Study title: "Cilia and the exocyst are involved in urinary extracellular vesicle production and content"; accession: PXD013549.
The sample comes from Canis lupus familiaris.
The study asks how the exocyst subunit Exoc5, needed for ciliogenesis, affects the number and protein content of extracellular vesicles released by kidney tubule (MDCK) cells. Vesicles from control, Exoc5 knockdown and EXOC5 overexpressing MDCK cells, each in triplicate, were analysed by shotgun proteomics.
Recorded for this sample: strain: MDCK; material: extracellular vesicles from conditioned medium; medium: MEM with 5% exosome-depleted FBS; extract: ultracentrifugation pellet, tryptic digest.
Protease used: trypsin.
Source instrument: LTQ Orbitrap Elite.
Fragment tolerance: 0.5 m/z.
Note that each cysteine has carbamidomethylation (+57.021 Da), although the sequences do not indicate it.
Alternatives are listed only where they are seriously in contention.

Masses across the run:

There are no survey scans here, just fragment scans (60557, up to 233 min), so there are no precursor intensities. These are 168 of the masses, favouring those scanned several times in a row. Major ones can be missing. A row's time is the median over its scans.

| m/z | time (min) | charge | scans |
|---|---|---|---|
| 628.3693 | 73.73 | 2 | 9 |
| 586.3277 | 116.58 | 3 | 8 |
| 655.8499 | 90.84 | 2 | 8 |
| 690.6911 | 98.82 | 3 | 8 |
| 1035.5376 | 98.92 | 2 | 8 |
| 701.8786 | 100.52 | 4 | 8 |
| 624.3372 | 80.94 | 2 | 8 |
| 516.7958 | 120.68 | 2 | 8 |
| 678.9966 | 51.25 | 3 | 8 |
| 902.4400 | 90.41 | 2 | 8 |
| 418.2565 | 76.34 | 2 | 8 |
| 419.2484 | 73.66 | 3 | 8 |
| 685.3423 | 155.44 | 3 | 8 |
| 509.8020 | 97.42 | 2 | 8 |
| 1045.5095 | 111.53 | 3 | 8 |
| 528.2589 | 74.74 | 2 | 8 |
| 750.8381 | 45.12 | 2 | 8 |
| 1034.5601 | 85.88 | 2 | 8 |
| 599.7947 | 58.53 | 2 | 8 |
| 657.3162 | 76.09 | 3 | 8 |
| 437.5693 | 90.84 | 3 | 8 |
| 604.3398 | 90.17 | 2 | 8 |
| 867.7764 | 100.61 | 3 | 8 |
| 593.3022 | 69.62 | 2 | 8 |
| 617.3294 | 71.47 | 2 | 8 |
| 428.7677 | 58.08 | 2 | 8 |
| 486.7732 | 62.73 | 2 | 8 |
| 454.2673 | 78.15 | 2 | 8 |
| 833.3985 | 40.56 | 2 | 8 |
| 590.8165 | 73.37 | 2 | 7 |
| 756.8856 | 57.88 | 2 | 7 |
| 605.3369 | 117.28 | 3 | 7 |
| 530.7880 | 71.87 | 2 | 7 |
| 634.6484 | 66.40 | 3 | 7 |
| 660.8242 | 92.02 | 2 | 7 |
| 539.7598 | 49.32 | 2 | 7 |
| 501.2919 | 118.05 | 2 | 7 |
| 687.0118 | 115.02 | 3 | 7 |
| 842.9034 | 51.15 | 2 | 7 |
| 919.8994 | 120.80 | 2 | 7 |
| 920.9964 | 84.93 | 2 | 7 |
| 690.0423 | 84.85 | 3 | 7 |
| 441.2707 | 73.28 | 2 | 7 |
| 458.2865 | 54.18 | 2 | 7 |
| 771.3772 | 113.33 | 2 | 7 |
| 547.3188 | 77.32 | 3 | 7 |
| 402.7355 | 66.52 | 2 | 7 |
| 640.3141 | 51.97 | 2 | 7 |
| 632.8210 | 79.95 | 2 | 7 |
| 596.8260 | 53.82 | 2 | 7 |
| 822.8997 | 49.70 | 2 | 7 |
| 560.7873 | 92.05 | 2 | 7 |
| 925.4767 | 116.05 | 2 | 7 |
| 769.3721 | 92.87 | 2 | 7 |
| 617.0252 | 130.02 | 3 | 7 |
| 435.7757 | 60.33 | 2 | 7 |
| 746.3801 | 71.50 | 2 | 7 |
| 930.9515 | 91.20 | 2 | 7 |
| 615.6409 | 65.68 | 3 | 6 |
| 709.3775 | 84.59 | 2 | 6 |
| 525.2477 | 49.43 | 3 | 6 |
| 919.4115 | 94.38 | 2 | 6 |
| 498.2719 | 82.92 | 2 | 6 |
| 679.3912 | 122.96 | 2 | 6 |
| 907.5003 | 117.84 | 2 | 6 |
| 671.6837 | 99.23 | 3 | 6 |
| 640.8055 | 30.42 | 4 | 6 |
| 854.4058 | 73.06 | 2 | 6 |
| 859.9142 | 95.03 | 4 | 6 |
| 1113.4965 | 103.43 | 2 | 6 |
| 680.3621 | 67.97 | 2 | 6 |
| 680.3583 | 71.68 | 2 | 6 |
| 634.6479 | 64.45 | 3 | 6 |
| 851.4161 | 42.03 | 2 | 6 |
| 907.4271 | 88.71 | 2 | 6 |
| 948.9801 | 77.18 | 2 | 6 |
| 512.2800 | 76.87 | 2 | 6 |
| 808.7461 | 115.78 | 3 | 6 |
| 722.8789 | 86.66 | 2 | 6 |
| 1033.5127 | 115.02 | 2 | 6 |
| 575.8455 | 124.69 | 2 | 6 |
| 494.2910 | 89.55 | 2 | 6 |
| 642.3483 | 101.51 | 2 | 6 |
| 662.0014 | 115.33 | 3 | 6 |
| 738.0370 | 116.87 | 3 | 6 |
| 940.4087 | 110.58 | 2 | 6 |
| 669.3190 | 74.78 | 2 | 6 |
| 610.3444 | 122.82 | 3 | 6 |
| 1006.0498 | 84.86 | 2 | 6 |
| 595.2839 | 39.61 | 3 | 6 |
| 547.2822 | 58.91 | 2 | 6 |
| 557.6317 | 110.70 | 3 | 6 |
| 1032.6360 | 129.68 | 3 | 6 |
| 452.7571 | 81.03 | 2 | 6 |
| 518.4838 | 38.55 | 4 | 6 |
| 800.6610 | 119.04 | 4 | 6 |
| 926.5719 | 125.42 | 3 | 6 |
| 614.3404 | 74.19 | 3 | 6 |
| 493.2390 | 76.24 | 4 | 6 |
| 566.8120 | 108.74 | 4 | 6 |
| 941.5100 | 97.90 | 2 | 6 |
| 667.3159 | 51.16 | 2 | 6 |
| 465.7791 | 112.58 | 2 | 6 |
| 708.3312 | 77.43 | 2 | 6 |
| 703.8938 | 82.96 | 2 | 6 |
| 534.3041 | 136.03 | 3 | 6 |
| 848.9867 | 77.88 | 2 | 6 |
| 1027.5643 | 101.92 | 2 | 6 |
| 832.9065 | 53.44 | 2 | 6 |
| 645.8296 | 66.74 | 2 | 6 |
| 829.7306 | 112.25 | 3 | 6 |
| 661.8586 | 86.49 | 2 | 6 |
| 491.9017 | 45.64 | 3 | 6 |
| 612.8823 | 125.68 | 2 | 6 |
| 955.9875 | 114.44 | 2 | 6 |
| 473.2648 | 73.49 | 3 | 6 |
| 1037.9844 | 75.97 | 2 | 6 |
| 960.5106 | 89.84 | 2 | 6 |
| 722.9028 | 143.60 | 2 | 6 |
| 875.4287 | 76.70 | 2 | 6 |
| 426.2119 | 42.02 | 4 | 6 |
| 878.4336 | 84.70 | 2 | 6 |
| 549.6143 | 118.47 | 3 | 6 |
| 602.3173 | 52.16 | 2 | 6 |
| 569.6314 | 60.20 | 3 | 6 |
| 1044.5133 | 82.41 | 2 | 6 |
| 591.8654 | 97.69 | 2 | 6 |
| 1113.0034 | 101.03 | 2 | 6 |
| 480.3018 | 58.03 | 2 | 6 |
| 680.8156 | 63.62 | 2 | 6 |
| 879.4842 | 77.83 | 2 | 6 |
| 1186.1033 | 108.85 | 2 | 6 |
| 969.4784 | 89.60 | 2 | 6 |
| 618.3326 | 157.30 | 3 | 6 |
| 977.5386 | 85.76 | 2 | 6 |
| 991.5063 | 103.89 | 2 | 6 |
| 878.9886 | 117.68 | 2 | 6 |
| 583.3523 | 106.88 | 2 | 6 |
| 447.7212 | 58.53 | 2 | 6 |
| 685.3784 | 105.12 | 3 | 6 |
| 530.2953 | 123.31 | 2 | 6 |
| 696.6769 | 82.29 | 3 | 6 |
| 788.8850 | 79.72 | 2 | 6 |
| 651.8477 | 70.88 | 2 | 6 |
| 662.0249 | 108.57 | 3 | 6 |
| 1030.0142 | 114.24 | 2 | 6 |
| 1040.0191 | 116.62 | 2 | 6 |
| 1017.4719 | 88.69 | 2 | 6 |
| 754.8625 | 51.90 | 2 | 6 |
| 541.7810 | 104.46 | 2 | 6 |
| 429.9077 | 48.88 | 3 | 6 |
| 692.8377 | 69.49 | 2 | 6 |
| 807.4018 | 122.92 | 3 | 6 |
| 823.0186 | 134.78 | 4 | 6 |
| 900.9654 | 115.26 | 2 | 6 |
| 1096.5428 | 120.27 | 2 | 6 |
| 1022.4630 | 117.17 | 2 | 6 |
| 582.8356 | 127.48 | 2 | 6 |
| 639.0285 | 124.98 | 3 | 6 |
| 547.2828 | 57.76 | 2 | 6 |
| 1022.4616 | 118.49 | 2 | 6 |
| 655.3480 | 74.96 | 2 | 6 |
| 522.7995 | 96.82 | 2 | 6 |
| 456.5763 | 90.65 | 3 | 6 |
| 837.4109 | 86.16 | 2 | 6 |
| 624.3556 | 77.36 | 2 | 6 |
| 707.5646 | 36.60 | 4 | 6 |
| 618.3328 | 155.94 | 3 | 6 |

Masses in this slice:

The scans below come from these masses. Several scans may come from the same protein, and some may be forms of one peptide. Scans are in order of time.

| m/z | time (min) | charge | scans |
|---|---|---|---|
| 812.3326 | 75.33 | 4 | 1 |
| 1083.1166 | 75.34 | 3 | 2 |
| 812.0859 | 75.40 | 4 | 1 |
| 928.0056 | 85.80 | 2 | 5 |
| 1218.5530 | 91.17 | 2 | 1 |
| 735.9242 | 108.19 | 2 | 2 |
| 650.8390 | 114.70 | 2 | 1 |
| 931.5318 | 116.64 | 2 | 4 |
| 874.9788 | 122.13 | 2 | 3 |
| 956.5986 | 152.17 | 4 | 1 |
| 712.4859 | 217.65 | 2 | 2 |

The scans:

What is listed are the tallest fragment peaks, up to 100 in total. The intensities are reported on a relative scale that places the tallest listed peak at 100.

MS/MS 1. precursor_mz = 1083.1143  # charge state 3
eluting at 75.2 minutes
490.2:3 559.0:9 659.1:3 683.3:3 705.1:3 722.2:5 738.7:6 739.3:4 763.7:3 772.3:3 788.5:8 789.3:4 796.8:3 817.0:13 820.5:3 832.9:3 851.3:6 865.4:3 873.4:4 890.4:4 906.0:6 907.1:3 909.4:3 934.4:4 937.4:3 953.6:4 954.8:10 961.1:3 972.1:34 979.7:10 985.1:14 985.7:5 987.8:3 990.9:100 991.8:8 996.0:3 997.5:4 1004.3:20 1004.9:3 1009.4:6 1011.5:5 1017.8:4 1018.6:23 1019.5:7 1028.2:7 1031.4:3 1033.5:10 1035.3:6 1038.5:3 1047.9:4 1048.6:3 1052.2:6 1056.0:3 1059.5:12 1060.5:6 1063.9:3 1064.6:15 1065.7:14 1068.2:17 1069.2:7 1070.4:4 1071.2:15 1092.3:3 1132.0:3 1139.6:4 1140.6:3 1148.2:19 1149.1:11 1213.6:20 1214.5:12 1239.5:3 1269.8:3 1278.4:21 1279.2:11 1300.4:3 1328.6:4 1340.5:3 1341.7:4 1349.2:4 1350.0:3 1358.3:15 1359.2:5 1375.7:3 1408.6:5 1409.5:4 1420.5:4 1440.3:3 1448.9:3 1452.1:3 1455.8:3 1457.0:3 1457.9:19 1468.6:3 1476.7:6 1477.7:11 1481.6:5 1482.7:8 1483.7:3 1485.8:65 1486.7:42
What it could be:
1) FQGPTCEMCQTCLGVCAEHKECVQCR via the M+2 peak: firm
From: Integrin beta (ITGB1, A0A8C0N387)
Explained peaks: 559.0: y8 2+, 722.2: y5, 788.5: y12 2+, 817.0: y13 2+, 820.5: b7, 851.3: y6, 972.1: y23 3+, 979.7: y7, 990.9: y24 3+, 1004.3: y16 2+, 1033.5: y25 3+, 1068.2: y17 2+, 1148.2: y18 2+, 1213.6: y19 2+, 1239.5: b10, 1278.4: y20 2+, 1340.5: b11, 1358.3: y21 2+, 1408.6: y22 2+, 1485.8: y24 2+

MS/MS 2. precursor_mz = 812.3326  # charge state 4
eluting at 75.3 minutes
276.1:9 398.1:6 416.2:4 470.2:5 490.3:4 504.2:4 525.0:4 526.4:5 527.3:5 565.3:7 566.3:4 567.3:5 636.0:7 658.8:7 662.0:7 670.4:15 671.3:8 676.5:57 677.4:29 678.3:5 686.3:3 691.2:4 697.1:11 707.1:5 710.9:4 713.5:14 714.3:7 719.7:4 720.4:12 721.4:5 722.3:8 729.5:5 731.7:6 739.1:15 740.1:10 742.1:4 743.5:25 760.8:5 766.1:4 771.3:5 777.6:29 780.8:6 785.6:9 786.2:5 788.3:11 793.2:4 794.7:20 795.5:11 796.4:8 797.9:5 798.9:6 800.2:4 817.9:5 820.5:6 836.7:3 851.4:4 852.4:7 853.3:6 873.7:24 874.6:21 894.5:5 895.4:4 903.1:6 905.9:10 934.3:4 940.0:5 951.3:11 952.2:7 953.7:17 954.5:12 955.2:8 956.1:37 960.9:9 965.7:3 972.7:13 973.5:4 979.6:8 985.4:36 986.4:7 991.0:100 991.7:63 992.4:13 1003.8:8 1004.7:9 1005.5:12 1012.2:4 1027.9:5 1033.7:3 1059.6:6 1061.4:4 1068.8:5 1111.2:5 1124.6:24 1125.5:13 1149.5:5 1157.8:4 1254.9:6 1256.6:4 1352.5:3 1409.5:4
What it could be:
1) FQGPTCEMCQ(+0.98)TCLGVCAEHKECVQCR: good
From: Integrin beta (ITGB1, A0A8C0N387)
Explained peaks: 276.1: b2, 691.2: b6, 722.3: y5, 739.1: y11 2+, 788.3: y12 2+, 820.5: b7, 851.4: y6, 873.7: y14 2+, 951.3: b8, 952.2: b8 isotope, 953.7: y15 2+, 979.6: y7, 985.4: y24-H2O 3+, 991.0: y24 3+, 992.4: b17-H2O 2+, 1003.8: y16 2+

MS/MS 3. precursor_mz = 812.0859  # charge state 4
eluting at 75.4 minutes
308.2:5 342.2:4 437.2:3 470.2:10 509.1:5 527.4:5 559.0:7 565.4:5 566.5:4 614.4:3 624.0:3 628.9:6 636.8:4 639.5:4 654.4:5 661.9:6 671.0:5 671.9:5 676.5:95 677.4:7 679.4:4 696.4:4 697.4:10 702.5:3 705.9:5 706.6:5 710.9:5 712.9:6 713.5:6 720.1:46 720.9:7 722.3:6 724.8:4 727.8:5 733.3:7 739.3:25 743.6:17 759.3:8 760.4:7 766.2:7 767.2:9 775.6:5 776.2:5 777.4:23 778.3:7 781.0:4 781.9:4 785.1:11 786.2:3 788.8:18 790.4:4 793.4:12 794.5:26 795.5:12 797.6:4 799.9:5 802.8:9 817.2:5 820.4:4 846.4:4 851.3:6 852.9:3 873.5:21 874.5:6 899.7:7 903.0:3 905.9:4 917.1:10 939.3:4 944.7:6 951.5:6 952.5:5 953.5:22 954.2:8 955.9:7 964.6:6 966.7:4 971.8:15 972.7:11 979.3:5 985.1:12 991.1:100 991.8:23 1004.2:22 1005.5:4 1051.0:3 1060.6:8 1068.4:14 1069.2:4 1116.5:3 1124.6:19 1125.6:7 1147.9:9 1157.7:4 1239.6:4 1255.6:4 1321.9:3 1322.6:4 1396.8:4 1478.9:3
Relative to scan 2, the neutral mass is about 0.99 Da lighter. Recurring here: that scan's y5, y6, y11 2+, y12 2+, y14 2+, y15 2+, y16 2+ and y24 3+.
What it could be:
1) FQGPTCEMCQTCLGVCAEHKECVQCR: firm
From: Integrin beta (ITGB1, A0A8C0N387)
Explained peaks: 722.3: y5, 739.3: y11 2+, 788.8: y12 2+, 820.4: b7, 851.3: y6, 873.5: y14 2+, 951.5: b8, 953.5: y15 2+, 991.1: y24 3+, 1004.2: y16 2+, 1068.4: y17 2+, 1116.5: y8, 1147.9: y18 2+

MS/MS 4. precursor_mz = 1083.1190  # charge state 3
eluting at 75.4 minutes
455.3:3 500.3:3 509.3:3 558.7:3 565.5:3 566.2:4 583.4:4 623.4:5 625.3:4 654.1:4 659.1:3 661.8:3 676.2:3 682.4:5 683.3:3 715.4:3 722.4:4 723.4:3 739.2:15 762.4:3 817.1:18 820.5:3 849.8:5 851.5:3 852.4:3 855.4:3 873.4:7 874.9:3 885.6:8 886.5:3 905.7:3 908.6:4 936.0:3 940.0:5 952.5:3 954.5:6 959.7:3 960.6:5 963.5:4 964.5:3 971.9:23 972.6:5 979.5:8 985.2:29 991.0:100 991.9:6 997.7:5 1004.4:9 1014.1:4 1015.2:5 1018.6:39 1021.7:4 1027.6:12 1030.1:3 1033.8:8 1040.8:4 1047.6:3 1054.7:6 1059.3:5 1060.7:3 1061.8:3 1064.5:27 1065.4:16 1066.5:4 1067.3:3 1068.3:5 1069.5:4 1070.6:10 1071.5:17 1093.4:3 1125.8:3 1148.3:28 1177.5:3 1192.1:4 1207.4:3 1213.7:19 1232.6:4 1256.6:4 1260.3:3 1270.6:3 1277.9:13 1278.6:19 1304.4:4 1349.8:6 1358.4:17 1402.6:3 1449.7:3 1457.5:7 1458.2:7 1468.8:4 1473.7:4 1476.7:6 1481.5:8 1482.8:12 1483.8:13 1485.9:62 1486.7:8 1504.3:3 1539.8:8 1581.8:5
What it could be:
1) FQGPTCEMCQTCLGVCAEHKECVQCR via the M+2 peak: firm
From: Integrin beta (ITGB1, A0A8C0N387)
Explained peaks: 722.4: y5, 739.2: y11 2+, 817.1: y13 2+, 851.5: y6, 873.4: y14 2+, 971.9: y23 3+, 979.5: y7, 991.0: y24 3+, 1004.4: y16 2+, 1018.6: b25-H2O 3+, 1027.6: y25-H2O 3+, 1093.4: b9-H2O, 1148.3: y18 2+, 1213.7: y19 2+, 1277.9: y20 2+, 1358.4: y21 2+, 1485.9: y24 2+

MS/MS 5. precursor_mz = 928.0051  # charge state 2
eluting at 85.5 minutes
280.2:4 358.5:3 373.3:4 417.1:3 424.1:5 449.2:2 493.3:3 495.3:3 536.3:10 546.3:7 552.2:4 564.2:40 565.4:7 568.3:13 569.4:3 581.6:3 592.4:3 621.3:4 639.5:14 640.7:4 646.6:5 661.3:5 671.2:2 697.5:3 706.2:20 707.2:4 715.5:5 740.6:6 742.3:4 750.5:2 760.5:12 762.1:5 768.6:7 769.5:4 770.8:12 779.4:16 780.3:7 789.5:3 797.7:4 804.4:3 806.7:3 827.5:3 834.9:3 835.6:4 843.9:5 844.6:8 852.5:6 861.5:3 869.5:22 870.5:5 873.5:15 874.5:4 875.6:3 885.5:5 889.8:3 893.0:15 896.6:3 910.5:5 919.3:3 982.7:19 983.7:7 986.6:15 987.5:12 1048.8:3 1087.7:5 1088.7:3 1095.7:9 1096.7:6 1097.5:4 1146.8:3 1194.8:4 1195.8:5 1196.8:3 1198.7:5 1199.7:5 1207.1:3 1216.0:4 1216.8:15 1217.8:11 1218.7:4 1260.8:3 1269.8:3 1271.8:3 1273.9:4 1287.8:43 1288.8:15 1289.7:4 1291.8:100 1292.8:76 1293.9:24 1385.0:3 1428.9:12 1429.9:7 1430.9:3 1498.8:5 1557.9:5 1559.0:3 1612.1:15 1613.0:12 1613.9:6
What it could be: unassigned

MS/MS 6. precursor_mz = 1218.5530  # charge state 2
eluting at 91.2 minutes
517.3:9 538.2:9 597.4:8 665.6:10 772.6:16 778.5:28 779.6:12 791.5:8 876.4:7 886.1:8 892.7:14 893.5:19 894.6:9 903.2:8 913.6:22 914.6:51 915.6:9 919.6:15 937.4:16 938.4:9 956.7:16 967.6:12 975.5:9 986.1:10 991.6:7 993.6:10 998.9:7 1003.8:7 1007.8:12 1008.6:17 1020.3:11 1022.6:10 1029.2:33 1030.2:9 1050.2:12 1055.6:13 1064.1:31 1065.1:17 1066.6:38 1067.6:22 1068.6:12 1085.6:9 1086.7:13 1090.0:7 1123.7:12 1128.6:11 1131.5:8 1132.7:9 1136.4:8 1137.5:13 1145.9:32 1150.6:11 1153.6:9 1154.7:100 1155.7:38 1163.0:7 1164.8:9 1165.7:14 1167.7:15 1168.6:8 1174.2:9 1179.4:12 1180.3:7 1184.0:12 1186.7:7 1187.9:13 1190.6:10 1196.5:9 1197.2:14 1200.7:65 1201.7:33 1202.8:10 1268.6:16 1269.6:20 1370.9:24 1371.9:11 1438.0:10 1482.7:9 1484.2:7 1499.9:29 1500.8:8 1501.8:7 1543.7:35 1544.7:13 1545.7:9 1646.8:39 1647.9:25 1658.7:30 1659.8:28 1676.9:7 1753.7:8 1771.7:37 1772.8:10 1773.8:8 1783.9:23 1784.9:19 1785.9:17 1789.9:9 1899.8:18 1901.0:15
What it could be:
1) TYDATTHFETTCDDIKNIYK: good
From: Rab GDP dissociation inhibitor beta (GDI2, O97556)
Explained peaks: 778.5: y6, 779.6: y6 isotope, 892.7: y14 2+, 893.5: y7, 894.6: y7 isotope, 937.4: b8, 938.4: b8 isotope, 991.6: y8-NH3, 993.6: y16 2+, 1008.6: y8, 1029.2: y17 2+, 1064.1: b18 2+, 1066.6: b9, 1067.6: b9 isotope, 1086.7: y18 2+, 1145.9: b19 2+, 1150.6: y9-H2O, 1167.7: b10, 1168.6: y9, 1268.6: b11, 1269.6: y10, 1482.7: y12-NH3, 1543.7: b13, 1544.7: b13 isotope, 1646.8: y13, 1647.9: y13 isotope, 1658.7: b14, 1659.8: b14 isotope, 1753.7: b15-H2O, 1771.7: b15, 1772.8: b15 isotope, 1783.9: y14, 1784.9: y14 isotope, 1899.8: b16

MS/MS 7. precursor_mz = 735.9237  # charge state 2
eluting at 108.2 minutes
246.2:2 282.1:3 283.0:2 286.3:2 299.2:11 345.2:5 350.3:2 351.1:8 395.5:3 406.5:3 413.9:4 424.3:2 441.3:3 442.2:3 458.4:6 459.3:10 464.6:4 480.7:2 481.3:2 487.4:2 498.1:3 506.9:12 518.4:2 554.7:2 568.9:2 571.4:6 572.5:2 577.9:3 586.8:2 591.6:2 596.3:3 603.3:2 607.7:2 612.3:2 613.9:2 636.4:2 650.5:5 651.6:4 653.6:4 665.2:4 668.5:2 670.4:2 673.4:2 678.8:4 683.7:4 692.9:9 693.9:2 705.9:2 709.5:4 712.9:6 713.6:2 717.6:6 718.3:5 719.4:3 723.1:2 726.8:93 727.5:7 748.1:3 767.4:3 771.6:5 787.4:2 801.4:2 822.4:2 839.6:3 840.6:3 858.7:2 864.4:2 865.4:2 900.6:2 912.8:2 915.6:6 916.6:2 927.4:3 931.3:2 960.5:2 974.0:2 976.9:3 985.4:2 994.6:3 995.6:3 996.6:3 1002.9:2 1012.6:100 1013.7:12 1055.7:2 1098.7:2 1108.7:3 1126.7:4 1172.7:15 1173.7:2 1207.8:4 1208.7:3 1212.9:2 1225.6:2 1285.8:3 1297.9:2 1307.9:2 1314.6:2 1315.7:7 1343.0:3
What it could be:
1) QGLCPGSTVLLVVK: firm
From: Ubiquitin-like protein ISG15 (ISG15, A0A8P0NKJ2)
Explained peaks: 246.2: y2, 282.1: b3-NH3, 299.2: b3, 345.2: y3, 442.2: b4-NH3, 459.3: b4, 506.9: y10 2+, 571.4: y5, 572.5: y5 isotope, 596.3: b6-NH3, 670.4: y6, 726.8: parent-H2O 2+, 771.6: y7, 801.4: b8, 915.6: y9, 916.6: y9 isotope, 994.6: y10-H2O, 1012.6: y10, 1013.7: y10 isotope, 1126.7: b11, 1172.7: y11, 1173.7: y11 isotope, 1225.6: b12, 1285.8: y12

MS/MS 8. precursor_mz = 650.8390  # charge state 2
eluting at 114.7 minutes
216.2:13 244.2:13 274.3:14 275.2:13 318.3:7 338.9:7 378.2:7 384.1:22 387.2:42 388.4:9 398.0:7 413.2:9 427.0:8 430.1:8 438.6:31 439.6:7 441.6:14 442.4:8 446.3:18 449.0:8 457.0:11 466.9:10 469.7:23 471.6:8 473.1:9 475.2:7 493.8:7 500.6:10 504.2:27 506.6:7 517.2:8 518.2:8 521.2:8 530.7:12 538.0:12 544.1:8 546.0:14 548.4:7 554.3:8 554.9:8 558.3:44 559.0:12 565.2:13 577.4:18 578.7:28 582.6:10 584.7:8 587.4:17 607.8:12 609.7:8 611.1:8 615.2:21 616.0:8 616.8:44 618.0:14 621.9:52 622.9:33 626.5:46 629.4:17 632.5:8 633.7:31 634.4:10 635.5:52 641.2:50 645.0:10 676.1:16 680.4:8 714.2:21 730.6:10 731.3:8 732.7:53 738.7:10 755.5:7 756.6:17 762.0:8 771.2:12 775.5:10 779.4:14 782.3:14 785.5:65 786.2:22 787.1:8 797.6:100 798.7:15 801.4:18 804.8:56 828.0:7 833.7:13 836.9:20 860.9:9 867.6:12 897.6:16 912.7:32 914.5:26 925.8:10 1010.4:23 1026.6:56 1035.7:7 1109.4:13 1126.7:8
What it could be:
1) NCNDPLSILVR: firm
From: Ubiquitin-like protein ISG15 (ISG15, A0A8P0NKJ2)
Explained peaks: 274.3: y2, 387.2: y3, 388.4: y3 isotope, 457.0: y8 2+, 500.6: y4, 504.2: b4, 587.4: y5, 714.2: b6, 797.6: y7, 798.7: y7 isotope, 801.4: b7, 912.7: y8, 914.5: b8, 1010.4: b9-NH3, 1026.6: y9, 1126.7: b10

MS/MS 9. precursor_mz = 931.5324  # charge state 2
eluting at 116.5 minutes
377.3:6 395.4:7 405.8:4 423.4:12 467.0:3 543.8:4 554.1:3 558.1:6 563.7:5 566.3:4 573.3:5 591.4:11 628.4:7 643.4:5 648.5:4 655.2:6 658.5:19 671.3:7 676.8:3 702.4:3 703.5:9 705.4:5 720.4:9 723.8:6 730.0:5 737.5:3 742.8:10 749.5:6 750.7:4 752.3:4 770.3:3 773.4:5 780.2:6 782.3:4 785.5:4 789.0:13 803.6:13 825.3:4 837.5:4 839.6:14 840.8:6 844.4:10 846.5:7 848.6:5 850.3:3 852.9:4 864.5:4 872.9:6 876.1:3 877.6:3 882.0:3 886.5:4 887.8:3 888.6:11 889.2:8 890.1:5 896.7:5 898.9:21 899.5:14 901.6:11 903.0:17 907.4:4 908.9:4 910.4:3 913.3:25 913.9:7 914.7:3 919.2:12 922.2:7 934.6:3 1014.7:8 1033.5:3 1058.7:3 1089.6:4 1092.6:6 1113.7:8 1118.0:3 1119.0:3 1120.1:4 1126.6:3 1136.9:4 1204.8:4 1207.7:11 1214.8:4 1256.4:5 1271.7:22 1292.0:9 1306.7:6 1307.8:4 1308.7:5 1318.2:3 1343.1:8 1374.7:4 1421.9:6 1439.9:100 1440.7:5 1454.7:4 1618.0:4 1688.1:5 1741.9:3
What it could be:
1) LATHPAGTVLQDGISLIR: firm
From: Ubiquitin-like protein ISG15 (ISG15, A0A8P0NKJ2)
Explained peaks: 423.4: b4, 591.4: b6, 648.5: b7, 658.5: y6, 720.4: y14 2+, 749.5: b8, 773.4: y7, 789.0: y15 2+, 839.6: y16 2+, 844.4: b17 2+, 848.6: b9, 901.6: y8, 1014.7: y9, 1089.6: b11, 1113.7: y10, 1204.8: b12, 1214.8: y11, 1271.7: y12, 1374.7: b14, 1421.9: y14-H2O, 1439.9: y14, 1440.7: y14 isotope, 1688.1: b17

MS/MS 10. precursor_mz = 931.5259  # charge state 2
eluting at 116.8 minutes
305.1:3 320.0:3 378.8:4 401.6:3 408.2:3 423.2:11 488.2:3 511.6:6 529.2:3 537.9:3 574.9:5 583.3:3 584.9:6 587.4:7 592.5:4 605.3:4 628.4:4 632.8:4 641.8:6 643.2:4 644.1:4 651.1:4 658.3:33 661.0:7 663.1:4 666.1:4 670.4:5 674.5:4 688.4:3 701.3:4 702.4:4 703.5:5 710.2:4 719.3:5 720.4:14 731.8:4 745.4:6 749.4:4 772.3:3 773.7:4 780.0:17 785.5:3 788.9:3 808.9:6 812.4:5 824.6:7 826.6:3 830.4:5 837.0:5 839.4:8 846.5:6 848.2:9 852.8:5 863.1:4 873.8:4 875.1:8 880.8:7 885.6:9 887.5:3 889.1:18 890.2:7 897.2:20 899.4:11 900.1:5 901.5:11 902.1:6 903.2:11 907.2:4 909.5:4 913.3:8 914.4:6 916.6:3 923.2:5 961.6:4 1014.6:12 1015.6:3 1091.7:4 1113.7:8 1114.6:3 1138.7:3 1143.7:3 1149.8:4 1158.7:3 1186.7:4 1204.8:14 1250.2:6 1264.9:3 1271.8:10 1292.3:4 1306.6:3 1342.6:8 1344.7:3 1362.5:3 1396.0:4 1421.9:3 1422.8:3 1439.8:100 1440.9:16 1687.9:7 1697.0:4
The same precursor as scan 9 and at about the same time. The peaks in common include that scan's b17, y6, y8, y9, y10, y12, y14 and y14 2+.
What it could be:
1) LATHPAGTVLQDGISLIR: good
From: Ubiquitin-like protein ISG15 (ISG15, A0A8P0NKJ2)
Explained peaks: 423.2: b4, 488.2: y4, 583.3: y5-H2O, 658.3: y6, 720.4: y14 2+, 749.4: b8, 780.0: y15-H2O 2+, 848.2: b9, 901.5: y8, 961.6: b10, 1014.6: y9, 1015.6: y9 isotope, 1113.7: y10, 1114.6: y10 isotope, 1186.7: b12-H2O, 1204.8: b12, 1271.8: y12, 1342.6: y13, 1421.9: y14-H2O, 1439.8: y14, 1440.9: y14 isotope, 1687.9: b17

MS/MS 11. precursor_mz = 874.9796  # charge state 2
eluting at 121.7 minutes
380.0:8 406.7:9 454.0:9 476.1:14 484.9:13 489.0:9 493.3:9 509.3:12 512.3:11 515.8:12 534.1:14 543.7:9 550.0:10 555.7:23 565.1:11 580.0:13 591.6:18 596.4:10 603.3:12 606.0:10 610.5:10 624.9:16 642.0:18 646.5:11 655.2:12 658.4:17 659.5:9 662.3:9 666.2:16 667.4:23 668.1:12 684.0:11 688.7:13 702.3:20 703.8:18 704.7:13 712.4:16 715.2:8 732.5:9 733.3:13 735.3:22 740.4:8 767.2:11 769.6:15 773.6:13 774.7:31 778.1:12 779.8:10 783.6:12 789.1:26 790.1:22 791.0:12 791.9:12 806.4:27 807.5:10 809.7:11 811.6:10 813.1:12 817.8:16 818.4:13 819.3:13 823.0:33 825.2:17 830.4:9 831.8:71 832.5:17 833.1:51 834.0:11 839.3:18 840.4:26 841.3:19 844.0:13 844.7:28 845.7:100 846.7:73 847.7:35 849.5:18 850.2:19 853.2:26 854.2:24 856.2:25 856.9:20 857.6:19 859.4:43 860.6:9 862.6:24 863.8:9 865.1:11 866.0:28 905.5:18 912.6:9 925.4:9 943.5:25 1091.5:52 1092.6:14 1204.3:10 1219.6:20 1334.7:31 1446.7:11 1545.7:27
What it could be:
1) LSLTDKGEVFNELVGK: firm
From: Integrin beta (ITGB1, A0A8C0N387)
Explained peaks: 512.3: b5-H2O, 610.5: y11 2+, 658.4: b6, 774.7: y14 2+, 806.4: y7, 807.5: y7 isotope, 866.0: parent-H2O 2+, 905.5: y8, 943.5: b9, 1091.5: y10, 1092.6: y10 isotope, 1219.6: y11, 1334.7: y12, 1446.7: b13, 1545.7: b14

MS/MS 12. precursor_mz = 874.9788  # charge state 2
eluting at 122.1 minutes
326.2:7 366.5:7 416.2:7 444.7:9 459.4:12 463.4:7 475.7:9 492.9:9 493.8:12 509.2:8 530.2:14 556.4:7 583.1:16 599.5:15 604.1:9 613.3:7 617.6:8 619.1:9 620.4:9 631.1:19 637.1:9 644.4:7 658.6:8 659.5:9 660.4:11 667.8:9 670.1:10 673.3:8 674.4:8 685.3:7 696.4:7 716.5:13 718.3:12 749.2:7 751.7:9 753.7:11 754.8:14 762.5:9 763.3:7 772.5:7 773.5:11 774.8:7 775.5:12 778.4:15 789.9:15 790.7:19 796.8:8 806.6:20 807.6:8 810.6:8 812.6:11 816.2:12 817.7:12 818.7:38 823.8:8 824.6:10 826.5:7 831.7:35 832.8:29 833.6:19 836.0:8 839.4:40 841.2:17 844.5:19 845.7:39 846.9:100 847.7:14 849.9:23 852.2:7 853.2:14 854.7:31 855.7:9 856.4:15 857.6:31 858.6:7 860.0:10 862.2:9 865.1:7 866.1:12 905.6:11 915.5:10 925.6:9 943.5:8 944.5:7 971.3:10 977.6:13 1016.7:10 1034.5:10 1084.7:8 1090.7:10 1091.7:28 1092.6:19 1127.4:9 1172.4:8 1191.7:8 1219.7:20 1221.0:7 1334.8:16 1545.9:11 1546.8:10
Same precursor as scan 11 and at about the same time. Recurring here: that scan's b6, b9, b14, y7, y8, y10, y11 and y12.
What it could be:
1) LSLTDKGEVFNELVGK: firm
From: Integrin beta (ITGB1, A0A8C0N387)
Explained peaks: 416.2: y4, 530.2: b5, 658.6: b6, 659.5: y6, 806.6: y7, 807.6: y7 isotope, 818.7: y15 2+, 826.5: b8-H2O, 844.5: b8, 866.1: parent-H2O 2+, 905.6: y8, 925.6: b9-H2O, 943.5: b9, 1034.5: y9, 1090.7: b10, 1091.7: y10, 1092.6: y10 isotope, 1219.7: y11, 1334.8: y12, 1545.9: b14, 1546.8: b14 isotope

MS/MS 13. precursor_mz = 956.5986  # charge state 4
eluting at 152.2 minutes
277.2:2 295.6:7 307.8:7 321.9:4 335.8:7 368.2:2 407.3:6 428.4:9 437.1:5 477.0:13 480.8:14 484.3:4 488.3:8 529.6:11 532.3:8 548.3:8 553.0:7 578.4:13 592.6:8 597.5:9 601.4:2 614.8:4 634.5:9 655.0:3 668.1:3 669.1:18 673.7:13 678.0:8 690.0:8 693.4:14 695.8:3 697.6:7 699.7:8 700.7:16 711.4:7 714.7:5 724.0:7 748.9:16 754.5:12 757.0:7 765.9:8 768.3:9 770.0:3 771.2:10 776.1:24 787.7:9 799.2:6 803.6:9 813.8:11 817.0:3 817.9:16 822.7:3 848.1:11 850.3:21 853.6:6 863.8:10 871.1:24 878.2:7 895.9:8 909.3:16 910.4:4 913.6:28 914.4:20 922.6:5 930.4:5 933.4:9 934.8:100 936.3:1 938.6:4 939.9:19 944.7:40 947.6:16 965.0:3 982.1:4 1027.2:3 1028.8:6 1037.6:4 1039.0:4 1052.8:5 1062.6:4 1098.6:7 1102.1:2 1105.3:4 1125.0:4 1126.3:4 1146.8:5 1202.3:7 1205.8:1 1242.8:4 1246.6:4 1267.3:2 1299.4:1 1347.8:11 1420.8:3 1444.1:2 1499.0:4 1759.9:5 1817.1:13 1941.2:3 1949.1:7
What it could be: unassigned

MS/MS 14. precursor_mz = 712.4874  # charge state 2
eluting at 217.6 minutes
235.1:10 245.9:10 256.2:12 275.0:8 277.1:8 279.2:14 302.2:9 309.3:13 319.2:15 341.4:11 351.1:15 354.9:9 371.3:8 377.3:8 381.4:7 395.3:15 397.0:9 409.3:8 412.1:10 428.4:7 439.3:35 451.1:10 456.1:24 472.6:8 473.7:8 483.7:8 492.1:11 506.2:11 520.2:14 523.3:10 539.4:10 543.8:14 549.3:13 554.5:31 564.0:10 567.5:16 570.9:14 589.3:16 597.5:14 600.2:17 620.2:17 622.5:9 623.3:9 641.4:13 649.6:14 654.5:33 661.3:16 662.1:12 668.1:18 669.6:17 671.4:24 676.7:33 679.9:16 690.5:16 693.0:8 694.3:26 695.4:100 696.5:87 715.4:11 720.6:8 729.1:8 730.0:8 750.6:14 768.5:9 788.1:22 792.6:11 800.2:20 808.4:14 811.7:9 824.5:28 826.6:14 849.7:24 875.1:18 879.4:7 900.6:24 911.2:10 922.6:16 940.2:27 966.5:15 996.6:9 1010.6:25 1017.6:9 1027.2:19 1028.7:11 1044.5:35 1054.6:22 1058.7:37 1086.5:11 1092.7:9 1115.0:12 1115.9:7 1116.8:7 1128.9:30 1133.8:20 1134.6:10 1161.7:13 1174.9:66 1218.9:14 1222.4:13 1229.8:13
What it could be: no reliable match

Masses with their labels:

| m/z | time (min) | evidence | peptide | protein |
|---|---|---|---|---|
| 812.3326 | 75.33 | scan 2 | FQGPTCEMCQ(+0.98)TCLGVCAEHKECVQCR | ITGB1 |
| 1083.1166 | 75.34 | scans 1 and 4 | FQGPTCEMCQTCLGVCAEHKECVQCR via the M+2 peak | ITGB1 |
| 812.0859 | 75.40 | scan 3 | FQGPTCEMCQTCLGVCAEHKECVQCR | ITGB1 |
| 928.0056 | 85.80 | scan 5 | unlabelled | - |
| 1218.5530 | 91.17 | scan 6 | TYDATTHFETTCDDIKNIYK | GDI2 |
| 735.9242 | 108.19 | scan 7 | QGLCPGSTVLLVVK | ISG15 |
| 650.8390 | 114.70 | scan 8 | NCNDPLSILVR | ISG15 |
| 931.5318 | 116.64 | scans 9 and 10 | LATHPAGTVLQDGISLIR | ISG15 |
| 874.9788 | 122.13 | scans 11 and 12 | LSLTDKGEVFNELVGK | ITGB1 |
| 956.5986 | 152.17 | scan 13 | unlabelled | - |
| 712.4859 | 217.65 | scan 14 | unlabelled | - |

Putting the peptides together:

- Scans 1, 2, 3, 4, 11 and 12: 2 peptides of Integrin beta (ITGB1, A0A8C0N387). These scans cover residues 223-238 and 625-650 of its 801 residues.
- Scans 7, 8, 9 and 10: 3 peptides of Ubiquitin-like protein ISG15 (ISG15, A0A8P0NKJ2). These scans cover residues 51-93 of its 174 residues.